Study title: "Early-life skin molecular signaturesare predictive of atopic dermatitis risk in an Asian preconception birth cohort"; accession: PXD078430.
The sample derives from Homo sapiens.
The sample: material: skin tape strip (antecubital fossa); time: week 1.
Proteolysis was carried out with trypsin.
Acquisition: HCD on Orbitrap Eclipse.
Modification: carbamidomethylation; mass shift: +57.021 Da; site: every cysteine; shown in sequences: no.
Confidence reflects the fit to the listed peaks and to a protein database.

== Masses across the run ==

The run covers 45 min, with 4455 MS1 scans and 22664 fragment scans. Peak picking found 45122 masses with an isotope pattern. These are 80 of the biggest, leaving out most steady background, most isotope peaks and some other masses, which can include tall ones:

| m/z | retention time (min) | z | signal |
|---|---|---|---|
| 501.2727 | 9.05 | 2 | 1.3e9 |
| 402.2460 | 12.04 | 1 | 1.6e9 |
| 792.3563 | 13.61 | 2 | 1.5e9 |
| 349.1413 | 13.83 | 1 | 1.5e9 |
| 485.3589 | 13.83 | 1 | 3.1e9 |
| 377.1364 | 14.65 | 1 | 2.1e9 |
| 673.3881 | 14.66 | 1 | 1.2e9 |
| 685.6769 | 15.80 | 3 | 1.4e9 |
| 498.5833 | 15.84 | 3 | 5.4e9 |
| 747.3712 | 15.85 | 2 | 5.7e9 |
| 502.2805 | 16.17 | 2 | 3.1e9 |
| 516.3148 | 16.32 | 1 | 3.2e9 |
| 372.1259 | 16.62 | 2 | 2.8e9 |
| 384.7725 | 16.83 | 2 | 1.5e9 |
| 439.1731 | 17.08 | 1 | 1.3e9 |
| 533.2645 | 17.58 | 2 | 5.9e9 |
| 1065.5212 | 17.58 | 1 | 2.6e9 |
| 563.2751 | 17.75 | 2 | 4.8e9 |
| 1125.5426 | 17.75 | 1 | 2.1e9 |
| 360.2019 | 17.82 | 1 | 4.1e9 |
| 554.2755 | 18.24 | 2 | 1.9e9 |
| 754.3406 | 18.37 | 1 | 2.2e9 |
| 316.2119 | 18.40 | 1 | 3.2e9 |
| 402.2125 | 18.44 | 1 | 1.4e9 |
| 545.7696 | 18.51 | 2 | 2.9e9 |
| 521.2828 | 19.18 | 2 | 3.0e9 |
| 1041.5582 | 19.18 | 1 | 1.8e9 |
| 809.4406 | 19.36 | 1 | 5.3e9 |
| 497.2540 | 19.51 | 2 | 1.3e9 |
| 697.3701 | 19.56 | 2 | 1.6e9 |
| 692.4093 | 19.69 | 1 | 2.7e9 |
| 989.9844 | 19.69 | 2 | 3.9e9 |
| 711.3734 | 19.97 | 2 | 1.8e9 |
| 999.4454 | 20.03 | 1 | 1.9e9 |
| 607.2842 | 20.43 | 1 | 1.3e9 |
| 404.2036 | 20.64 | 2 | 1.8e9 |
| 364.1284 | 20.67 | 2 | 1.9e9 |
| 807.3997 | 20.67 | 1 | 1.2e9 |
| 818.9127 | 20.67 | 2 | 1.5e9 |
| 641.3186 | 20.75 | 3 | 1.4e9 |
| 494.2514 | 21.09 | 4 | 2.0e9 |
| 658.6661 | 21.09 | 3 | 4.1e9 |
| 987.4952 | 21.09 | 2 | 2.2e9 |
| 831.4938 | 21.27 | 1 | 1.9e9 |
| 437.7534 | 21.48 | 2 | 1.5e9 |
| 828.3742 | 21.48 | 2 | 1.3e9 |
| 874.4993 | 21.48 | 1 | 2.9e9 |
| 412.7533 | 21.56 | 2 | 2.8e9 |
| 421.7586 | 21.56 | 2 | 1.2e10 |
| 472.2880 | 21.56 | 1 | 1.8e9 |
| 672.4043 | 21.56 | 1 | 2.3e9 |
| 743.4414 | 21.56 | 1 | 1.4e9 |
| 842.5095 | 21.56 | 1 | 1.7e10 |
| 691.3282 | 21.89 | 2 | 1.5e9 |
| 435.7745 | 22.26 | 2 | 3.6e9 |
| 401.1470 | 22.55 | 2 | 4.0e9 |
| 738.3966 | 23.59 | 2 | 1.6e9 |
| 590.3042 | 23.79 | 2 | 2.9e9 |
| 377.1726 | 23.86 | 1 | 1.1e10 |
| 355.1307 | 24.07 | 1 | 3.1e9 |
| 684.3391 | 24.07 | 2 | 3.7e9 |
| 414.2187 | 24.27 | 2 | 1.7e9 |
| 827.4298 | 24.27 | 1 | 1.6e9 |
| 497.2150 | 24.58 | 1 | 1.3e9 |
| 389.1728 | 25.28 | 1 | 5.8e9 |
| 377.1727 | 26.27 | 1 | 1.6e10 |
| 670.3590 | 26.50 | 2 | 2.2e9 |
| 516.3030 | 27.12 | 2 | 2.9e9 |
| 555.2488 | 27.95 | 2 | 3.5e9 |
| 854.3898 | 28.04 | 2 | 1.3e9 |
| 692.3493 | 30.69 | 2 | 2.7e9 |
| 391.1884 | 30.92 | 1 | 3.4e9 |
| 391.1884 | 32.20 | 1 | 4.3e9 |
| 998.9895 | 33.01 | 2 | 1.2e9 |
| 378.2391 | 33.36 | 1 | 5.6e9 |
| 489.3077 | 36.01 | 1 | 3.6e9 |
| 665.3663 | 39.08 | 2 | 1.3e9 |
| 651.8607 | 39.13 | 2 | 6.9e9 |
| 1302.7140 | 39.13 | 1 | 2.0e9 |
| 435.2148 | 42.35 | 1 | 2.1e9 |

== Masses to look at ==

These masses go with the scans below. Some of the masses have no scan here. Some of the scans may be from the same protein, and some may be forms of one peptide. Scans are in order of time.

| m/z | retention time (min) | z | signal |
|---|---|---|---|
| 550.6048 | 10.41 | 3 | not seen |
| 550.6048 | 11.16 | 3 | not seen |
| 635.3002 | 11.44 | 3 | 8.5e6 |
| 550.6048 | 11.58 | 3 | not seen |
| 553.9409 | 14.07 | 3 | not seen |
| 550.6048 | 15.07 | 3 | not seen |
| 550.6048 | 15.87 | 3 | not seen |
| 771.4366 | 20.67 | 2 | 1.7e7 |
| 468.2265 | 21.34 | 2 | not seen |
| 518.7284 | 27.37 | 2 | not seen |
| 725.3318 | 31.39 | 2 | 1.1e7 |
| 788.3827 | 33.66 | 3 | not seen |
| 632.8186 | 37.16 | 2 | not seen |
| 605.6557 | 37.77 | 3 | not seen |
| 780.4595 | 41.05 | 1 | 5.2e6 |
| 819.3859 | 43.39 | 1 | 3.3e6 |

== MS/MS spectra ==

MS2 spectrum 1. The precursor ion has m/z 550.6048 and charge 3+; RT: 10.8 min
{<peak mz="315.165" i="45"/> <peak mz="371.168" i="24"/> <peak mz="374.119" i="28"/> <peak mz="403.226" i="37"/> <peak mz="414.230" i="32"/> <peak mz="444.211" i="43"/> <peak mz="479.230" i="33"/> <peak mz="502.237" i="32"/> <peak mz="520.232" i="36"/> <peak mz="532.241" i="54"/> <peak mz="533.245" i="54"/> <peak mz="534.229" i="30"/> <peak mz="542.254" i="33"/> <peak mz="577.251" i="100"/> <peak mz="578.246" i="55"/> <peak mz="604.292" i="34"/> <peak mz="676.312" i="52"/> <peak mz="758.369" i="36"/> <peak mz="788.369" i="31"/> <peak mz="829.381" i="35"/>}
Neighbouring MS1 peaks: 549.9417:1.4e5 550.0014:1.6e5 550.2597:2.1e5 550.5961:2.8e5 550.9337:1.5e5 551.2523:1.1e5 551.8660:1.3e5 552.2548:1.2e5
Peaks accounted for:
* 533.245 = y4-H2O
* 315.165 = b5^2
* 758.369 = b6
* 502.237 = y8-H2O^2
* 534.229 = y4-NH3
* 371.168 = b6-NH3^2
Call: TRLEEEIVEQTM[+15.9949]R - very weak, 25%; else anything else - moderate, 75%

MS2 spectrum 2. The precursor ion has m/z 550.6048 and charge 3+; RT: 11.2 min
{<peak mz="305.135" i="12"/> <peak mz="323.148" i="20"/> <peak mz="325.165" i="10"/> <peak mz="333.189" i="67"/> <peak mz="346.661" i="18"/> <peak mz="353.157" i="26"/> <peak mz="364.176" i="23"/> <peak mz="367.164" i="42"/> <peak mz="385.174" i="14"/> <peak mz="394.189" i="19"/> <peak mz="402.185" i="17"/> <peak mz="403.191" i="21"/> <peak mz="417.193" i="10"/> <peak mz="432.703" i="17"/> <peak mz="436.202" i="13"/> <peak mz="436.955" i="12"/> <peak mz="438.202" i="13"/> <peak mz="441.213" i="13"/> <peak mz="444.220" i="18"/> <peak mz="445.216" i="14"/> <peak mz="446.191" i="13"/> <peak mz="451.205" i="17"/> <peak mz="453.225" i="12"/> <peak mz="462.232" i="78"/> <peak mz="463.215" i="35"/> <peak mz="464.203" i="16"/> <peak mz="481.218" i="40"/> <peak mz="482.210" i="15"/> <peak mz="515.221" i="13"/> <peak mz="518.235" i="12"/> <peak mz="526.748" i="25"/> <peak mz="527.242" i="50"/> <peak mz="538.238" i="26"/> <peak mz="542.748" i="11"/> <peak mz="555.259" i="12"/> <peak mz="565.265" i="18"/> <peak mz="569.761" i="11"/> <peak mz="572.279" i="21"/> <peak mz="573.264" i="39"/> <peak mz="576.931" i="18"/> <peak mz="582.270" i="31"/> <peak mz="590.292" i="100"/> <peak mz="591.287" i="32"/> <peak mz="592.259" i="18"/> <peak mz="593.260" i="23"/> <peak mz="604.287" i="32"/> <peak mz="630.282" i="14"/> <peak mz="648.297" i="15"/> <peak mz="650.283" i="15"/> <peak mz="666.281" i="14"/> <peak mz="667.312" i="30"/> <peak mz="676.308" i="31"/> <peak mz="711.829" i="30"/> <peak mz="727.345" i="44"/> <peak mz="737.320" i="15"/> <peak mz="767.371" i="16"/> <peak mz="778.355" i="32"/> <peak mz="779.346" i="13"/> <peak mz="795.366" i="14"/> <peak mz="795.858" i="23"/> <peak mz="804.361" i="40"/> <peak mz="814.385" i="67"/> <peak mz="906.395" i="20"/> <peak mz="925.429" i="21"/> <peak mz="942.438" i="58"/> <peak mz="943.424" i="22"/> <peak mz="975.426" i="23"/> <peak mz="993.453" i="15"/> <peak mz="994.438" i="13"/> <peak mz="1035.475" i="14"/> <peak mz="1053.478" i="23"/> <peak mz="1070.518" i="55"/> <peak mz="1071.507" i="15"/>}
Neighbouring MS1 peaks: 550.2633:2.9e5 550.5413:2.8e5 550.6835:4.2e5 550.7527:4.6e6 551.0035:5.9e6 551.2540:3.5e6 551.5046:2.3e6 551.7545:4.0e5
Peaks accounted for: none made
Call: none found

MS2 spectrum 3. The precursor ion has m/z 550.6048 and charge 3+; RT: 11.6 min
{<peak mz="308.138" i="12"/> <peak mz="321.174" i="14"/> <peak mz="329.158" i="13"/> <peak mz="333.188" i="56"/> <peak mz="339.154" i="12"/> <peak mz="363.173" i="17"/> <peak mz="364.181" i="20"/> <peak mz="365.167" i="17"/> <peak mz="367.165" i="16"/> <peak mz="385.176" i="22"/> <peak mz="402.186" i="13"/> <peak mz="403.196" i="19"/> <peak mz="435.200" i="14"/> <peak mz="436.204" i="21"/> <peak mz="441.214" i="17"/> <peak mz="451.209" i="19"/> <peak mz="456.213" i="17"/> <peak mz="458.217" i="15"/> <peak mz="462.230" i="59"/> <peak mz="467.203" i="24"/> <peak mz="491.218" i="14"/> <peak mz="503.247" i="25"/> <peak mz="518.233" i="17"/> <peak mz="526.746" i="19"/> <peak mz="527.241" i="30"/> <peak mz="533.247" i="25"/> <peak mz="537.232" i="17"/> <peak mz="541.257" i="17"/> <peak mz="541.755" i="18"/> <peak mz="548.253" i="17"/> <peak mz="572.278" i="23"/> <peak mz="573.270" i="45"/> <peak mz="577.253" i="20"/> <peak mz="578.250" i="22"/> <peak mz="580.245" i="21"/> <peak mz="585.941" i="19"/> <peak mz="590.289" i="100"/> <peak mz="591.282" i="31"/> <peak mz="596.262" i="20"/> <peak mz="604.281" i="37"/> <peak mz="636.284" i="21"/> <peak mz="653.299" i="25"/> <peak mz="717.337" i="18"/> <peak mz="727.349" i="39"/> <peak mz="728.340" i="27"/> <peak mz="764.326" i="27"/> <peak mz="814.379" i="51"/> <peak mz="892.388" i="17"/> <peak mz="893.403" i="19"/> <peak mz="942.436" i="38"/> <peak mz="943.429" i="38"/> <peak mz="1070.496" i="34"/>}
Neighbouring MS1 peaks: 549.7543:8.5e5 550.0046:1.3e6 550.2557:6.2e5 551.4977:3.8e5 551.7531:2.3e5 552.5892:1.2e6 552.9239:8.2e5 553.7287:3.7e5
Peaks accounted for: none made
Call: no reliable match

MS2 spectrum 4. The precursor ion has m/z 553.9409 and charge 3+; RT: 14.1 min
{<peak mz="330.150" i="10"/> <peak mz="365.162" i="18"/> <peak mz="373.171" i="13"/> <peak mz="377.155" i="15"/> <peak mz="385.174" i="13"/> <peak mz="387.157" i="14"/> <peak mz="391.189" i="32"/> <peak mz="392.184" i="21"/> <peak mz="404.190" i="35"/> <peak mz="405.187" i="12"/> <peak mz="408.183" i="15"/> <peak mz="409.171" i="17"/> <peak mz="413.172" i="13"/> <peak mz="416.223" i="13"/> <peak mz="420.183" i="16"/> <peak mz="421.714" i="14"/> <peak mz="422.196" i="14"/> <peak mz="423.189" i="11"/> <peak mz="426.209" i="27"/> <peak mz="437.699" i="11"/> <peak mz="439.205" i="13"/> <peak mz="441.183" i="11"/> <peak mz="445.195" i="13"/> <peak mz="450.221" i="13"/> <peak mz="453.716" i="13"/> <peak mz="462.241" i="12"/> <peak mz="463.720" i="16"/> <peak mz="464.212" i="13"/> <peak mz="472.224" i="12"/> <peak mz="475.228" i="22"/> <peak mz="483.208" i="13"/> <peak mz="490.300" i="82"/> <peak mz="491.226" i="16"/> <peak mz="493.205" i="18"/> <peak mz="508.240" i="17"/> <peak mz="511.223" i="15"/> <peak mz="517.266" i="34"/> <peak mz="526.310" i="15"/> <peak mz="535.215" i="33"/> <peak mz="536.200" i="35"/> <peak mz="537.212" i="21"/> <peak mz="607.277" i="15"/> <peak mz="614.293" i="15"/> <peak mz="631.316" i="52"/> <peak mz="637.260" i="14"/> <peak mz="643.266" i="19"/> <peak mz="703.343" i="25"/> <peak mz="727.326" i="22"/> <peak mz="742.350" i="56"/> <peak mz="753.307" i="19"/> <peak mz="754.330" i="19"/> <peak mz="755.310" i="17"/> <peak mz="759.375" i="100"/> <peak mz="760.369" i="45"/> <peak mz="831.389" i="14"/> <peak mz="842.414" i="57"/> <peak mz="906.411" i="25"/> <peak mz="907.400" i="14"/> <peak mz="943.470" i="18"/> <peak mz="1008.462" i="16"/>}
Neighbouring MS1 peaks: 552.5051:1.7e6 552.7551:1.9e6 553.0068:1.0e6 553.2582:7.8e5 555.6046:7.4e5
Peaks accounted for: none made
Call: unassigned

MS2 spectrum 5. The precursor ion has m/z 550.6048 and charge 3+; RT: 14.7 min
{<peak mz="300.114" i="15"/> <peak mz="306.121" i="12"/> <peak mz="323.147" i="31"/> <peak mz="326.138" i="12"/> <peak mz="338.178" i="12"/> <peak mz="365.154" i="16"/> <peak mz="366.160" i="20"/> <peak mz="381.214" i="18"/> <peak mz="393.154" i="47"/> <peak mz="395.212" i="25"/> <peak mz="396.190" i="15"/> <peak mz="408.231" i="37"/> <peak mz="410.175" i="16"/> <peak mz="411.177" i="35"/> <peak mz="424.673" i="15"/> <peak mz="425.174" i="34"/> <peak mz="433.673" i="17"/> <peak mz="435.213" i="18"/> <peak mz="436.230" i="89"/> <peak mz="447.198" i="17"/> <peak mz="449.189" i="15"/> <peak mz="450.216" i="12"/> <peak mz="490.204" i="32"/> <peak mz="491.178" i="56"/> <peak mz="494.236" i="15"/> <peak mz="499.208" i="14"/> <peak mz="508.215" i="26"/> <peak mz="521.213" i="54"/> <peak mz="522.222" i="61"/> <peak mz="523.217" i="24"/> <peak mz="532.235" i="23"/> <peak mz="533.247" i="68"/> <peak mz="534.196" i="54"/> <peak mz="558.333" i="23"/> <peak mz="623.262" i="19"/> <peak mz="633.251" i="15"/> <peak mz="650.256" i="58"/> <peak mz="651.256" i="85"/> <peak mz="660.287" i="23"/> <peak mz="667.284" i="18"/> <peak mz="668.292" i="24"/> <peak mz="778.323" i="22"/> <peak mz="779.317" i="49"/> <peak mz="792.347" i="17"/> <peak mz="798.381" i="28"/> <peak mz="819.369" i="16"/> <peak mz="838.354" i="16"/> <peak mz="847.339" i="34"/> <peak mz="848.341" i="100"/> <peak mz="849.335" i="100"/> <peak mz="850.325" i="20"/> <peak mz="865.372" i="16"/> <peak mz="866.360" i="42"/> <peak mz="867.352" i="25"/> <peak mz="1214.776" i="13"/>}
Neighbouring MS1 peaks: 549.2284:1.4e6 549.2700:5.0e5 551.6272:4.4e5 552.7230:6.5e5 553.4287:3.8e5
Peaks accounted for:
* 651.256 = b5-NH3
* 522.222 = b4-H2O
* 411.177 = b3
* 798.381 = y6
* 668.292 = b5
* 523.217 = b4-NH3
* 435.213 = y7^2
* 494.236 = y3-NH3
* 326.138 = b5-NH3^2
Call: DR[+10.0083]EEQLAASECR[+10.0083]R[+10.0083] - moderate, 70%; else PFGDSRMYSITFTK - very weak, 10%; else anything else - very weak, 20%
Protein: Cilia- and flagella-associated protein 99 (CFAP99, D6REC4), if the peptide is right

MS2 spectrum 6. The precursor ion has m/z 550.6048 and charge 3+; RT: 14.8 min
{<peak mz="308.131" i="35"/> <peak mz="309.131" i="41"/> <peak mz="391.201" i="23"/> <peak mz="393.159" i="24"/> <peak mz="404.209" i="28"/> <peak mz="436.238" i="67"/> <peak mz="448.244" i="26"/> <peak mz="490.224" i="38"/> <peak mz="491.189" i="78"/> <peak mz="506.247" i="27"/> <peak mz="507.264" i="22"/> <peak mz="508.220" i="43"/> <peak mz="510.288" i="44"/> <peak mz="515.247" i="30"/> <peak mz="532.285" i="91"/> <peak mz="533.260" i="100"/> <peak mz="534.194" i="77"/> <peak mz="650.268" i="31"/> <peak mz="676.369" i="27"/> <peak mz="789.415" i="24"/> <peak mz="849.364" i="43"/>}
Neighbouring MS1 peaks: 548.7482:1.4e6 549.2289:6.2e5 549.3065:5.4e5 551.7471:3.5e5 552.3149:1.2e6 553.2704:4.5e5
Peaks accounted for:
* 436.238 = y4
* 490.224 = y5-NH3
* 650.268 = y12^2
* 515.247 = b9^2
* 404.209 = y8^2
* 506.247 = b9-H2O^2
* 789.415 = y8-H2O
* 507.264 = y5
Call: K[+8.0142]ITEESM[+15.9949]SVNASHGK[+8.0142] - moderate, 65%; else anything else - very weak, 35%
Protein: Uncharacterized protein KIAA0408 (KIAA0408, Q6ZU52), if the peptide is right

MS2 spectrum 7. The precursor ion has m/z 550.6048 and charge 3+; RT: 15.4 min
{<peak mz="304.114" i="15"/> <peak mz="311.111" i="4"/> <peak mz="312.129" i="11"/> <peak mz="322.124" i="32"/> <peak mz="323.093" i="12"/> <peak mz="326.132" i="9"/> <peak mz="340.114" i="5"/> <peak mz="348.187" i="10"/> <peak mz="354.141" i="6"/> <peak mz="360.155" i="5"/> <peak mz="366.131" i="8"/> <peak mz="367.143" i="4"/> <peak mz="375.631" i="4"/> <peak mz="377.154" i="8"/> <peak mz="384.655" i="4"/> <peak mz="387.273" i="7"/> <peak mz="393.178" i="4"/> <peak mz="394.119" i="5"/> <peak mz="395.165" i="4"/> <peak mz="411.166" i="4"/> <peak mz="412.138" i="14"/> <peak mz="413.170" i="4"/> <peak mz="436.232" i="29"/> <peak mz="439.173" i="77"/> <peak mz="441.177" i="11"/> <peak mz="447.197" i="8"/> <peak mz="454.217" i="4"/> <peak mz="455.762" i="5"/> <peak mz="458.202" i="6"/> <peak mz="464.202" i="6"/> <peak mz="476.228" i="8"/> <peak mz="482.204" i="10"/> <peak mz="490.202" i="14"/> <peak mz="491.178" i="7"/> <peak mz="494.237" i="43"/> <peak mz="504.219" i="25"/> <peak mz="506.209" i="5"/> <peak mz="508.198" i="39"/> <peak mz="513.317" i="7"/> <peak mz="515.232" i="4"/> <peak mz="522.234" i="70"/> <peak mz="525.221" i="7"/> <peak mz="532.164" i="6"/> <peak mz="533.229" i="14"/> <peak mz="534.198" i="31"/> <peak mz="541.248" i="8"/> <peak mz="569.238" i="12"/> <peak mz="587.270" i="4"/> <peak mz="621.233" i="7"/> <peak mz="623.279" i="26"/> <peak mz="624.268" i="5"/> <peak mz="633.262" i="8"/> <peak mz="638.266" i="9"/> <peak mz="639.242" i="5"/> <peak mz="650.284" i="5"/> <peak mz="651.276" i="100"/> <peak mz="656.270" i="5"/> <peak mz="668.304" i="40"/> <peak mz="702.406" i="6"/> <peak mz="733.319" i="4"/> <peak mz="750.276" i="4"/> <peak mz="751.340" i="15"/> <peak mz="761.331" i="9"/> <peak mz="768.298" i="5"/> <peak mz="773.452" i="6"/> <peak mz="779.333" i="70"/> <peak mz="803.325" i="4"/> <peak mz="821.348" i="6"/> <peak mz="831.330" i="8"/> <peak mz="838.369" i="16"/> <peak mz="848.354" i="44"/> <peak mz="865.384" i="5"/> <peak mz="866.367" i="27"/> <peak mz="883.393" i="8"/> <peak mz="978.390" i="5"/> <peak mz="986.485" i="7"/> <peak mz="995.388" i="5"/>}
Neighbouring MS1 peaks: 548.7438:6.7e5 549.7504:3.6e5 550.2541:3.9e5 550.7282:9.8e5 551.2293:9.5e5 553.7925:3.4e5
Peaks accounted for:
* 522.234 = b5
* 494.237 = a5
* 504.219 = b5-H2O
* 633.262 = b6-NH3
* 447.197 = b4-H2O
* 978.390 = b9
* 650.284 = b6
Call: MGLYGQACPSVTSLR[+10.0083] - very weak, 35%; else RSWSISLPSNNCTK - very weak, 20%; else anything else - weak, 45%
Protein: Forkhead box protein J3 (FOXJ3, Q9UPW0), if the peptide is right

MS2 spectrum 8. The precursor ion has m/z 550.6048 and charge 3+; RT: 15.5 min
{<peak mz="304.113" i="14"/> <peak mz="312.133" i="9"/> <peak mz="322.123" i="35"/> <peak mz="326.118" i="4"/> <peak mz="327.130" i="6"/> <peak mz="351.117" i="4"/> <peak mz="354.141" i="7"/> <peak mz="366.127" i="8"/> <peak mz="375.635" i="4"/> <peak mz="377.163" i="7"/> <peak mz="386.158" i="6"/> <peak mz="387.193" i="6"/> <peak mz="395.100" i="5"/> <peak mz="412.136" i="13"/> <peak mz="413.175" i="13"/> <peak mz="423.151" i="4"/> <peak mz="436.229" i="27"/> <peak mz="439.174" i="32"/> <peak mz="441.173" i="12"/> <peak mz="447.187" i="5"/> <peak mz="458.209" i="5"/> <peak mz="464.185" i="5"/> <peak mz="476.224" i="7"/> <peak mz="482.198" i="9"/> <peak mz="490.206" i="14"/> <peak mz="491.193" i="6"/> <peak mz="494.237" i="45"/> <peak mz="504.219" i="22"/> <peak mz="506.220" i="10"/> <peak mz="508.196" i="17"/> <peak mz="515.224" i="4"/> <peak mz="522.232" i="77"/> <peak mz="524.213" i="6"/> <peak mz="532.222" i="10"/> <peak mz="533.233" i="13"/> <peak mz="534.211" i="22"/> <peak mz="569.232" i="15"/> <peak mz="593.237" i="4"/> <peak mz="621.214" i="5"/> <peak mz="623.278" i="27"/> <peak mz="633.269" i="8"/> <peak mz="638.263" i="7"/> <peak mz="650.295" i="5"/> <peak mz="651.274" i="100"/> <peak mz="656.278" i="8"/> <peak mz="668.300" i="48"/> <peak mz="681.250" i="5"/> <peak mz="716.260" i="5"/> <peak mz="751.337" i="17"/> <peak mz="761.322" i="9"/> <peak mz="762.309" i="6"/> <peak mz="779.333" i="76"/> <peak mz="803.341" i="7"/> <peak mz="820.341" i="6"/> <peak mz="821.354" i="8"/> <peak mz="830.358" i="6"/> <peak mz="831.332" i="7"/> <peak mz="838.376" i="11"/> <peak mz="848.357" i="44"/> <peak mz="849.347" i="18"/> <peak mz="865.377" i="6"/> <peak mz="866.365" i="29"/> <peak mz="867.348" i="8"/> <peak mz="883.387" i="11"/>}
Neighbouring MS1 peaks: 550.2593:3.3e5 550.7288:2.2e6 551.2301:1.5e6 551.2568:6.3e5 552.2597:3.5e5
Peaks accounted for:
* 522.232 = b5
* 494.237 = a5
* 504.219 = b5-H2O
* 633.269 = b6-NH3
* 650.295 = b6
Call: MGLYGQACPSVTSLR[+10.0083] - weak, 50%; else LRVSMSPGDQVM[+15.9949]EGK - very weak, 5%; else anything else - weak, 45%
Protein: Forkhead box protein J3 (FOXJ3, Q9UPW0), if the peptide is right

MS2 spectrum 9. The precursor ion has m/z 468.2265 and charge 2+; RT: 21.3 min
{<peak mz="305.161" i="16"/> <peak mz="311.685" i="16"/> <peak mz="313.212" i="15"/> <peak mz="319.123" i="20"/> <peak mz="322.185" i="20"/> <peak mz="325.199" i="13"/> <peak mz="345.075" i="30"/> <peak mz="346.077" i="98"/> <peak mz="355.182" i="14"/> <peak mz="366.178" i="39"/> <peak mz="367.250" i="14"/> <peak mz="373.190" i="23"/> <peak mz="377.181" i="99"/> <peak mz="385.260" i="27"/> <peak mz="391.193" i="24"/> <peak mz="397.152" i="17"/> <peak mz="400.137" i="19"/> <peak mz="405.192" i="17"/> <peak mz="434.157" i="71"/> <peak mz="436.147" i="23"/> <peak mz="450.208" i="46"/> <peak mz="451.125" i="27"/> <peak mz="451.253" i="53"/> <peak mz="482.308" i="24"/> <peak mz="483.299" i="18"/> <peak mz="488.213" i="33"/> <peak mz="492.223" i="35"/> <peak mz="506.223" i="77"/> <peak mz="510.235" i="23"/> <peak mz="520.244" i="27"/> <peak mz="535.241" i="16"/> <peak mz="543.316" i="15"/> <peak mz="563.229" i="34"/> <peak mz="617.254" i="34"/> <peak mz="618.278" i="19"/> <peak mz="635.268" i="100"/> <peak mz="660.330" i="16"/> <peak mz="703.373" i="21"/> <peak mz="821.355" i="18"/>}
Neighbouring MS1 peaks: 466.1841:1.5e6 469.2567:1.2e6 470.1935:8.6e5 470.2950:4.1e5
Peaks accounted for:
* 377.181 = a3
* 506.223 = b4
* 563.229 = b5
* 488.213 = b4-H2O
* 373.190 = y3
* 405.192 = b3
* 660.330 = y6
* 355.182 = y3-H2O
Call: FQETGSMK[+8.0142] - strong, 90%
Protein: Very large A-kinase anchor protein (CRYBG3, Q68DQ2)

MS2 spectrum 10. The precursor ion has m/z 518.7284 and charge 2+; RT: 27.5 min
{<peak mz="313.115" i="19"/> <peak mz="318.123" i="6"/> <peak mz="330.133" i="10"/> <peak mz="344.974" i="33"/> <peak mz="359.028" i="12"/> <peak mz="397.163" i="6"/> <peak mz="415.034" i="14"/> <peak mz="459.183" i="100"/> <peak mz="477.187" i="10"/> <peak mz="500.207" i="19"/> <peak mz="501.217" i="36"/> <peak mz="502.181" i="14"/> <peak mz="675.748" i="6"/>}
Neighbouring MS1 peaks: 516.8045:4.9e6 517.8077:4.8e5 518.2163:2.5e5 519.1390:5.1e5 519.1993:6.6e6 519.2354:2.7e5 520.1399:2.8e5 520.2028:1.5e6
Peaks accounted for: none made
Call: not identified

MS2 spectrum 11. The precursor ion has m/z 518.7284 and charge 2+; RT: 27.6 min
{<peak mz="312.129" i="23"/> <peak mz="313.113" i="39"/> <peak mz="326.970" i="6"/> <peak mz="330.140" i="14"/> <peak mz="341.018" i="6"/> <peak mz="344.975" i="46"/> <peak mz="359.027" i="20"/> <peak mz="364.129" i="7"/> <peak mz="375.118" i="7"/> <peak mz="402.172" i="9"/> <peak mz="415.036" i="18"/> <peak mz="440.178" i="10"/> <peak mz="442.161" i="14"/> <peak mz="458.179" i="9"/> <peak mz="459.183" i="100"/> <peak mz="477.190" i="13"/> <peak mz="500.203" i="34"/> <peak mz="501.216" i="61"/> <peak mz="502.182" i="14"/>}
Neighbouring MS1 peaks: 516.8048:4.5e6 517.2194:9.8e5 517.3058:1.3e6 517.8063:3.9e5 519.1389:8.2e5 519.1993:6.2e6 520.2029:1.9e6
Peaks accounted for: none made
Call: no reliable match

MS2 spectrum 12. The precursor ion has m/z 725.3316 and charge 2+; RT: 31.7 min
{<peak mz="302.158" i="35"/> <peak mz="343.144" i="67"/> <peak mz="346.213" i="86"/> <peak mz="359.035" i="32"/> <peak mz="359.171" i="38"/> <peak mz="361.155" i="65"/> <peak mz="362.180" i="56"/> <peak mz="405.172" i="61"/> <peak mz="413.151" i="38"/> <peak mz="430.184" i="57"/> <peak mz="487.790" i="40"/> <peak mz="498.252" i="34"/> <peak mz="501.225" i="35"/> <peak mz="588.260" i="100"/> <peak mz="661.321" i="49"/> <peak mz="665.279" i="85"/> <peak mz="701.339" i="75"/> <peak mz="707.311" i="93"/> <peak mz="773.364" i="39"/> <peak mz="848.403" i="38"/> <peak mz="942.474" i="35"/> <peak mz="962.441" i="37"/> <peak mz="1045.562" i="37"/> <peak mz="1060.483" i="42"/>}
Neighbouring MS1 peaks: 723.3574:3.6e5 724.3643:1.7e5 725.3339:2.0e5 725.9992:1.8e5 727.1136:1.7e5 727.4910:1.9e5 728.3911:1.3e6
Peaks accounted for:
* 588.260 = y5
* 701.339 = y6
* 430.184 = y3
* 413.151 = y3-NH3
* 359.171 = NFP internal
* 848.403 = y7
* 962.441 = y8
* 501.225 = y4
Call: ENFPNFLSACDK[+8.0142] - very strong, 98%
Protein: Protein S100-A7 (S100A7, P31151) (or a close relative)

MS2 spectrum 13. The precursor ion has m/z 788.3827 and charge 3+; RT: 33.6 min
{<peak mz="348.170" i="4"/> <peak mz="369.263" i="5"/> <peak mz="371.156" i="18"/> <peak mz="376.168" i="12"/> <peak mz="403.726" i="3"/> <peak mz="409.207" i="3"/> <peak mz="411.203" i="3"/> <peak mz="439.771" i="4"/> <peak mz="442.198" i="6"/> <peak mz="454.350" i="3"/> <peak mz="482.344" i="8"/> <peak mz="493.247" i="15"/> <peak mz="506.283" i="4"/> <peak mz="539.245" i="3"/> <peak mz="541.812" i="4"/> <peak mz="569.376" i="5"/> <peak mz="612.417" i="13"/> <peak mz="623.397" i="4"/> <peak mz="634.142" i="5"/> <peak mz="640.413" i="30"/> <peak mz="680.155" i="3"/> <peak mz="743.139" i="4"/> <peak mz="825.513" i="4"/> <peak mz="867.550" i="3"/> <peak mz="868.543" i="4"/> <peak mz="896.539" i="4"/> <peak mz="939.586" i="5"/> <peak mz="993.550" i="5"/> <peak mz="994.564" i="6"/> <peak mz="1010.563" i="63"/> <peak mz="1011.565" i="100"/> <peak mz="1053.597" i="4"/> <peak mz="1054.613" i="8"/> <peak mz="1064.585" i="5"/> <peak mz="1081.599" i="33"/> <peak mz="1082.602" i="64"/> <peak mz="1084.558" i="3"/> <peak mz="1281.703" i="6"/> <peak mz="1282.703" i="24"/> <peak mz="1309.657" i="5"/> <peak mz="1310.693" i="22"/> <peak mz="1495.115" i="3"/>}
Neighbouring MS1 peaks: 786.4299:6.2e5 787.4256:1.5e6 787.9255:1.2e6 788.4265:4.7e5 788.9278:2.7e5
Peaks accounted for: none made
Call: not identified

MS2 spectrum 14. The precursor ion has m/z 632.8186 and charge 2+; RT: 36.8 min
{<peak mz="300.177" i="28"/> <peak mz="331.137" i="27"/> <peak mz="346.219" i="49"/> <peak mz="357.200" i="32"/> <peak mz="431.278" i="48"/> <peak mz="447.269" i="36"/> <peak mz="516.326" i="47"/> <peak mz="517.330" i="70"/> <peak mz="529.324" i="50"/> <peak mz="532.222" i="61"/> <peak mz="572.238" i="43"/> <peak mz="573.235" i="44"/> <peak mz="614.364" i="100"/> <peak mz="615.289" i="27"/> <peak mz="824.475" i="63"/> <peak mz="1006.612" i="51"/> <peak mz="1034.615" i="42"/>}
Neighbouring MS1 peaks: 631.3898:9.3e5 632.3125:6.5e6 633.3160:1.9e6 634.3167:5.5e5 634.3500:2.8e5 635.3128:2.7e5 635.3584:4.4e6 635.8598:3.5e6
Peaks accounted for:
* 517.330 = y3
* 532.222 = b5
* 1034.615 = y8
Call: DDSTLSER[+10.0083]R[+10.0083]R[+10.0083] - very weak, 30%; else anything else - moderate, 70%
Protein: Coiled-coil domain-containing protein 146 (CCDC146, Q8IYE0), if the peptide is right

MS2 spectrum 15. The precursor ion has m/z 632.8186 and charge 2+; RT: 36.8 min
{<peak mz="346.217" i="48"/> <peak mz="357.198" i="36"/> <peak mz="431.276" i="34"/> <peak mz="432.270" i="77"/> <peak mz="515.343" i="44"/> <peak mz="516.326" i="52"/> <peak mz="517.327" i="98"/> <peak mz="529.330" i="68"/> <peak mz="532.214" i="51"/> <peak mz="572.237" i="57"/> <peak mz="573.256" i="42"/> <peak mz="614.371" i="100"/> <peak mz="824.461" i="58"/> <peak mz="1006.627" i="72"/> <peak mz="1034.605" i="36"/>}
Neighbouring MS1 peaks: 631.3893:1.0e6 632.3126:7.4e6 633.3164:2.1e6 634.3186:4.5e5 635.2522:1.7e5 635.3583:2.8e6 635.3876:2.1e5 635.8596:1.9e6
Peaks accounted for:
* 517.327 = y3
* 532.214 = b5
* 1034.605 = y8
Call: DDSTLSER[+10.0083]R[+10.0083]R[+10.0083] - very weak, 30%; else anything else - moderate, 70%
Protein: Coiled-coil domain-containing protein 146 (CCDC146, Q8IYE0), if the peptide is right

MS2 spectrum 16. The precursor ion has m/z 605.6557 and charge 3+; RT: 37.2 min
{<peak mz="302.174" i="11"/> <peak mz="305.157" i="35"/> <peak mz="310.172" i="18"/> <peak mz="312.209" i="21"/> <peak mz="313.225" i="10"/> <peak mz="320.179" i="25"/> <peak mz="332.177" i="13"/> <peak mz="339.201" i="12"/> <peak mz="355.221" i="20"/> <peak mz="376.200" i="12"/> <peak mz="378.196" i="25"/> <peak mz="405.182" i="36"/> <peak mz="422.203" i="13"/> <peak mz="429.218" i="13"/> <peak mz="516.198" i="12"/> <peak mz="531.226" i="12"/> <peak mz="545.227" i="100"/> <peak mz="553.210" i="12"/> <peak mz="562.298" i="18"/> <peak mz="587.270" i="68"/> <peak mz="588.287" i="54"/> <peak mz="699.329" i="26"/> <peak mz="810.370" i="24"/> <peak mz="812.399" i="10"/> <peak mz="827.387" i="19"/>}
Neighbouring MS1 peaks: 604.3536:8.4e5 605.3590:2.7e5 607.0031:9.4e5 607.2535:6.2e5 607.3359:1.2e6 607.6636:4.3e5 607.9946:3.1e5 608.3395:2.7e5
Peaks accounted for:
* 310.172 = y5^2
* 339.201 = b3
Call: QPLTSPSALVDSKQESK - weak, 45%; else LLQFLVDSSGDGVEAVR[+10.0083] - very weak, 15%; else anything else - weak, 40%

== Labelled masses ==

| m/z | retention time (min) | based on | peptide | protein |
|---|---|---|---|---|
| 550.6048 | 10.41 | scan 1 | TRLEEEIVEQTM[+15.9949]R (only a guess) | - |
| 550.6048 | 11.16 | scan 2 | no label | - |
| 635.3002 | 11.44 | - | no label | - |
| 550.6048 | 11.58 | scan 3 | no label | - |
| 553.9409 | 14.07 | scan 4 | no label | - |
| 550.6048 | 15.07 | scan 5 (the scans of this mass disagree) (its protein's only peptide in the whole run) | DR[+10.0083]EEQLAASECR[+10.0083]R[+10.0083] (uncertain) | CFAP99, if the peptide is right (rests on one peptide) |
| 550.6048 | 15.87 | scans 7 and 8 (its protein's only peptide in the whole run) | MGLYGQACPSVTSLR[+10.0083] (only a guess) | FOXJ3, if the peptide is right (rests on one peptide) |
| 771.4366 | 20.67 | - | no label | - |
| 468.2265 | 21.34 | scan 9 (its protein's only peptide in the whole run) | FQETGSMK[+8.0142] | CRYBG3 (rests on one peptide) |
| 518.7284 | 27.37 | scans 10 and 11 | no label | - |
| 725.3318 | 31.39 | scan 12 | ENFPNFLSACDK[+8.0142] | S100A7 (or a close relative) |
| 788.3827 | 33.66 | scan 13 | no label | - |
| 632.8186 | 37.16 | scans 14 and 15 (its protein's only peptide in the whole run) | DDSTLSER[+10.0083]R[+10.0083]R[+10.0083] (only a guess) | CCDC146, if the peptide is right (rests on one peptide) |
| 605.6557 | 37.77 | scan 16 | QPLTSPSALVDSKQESK (only a guess) | - |
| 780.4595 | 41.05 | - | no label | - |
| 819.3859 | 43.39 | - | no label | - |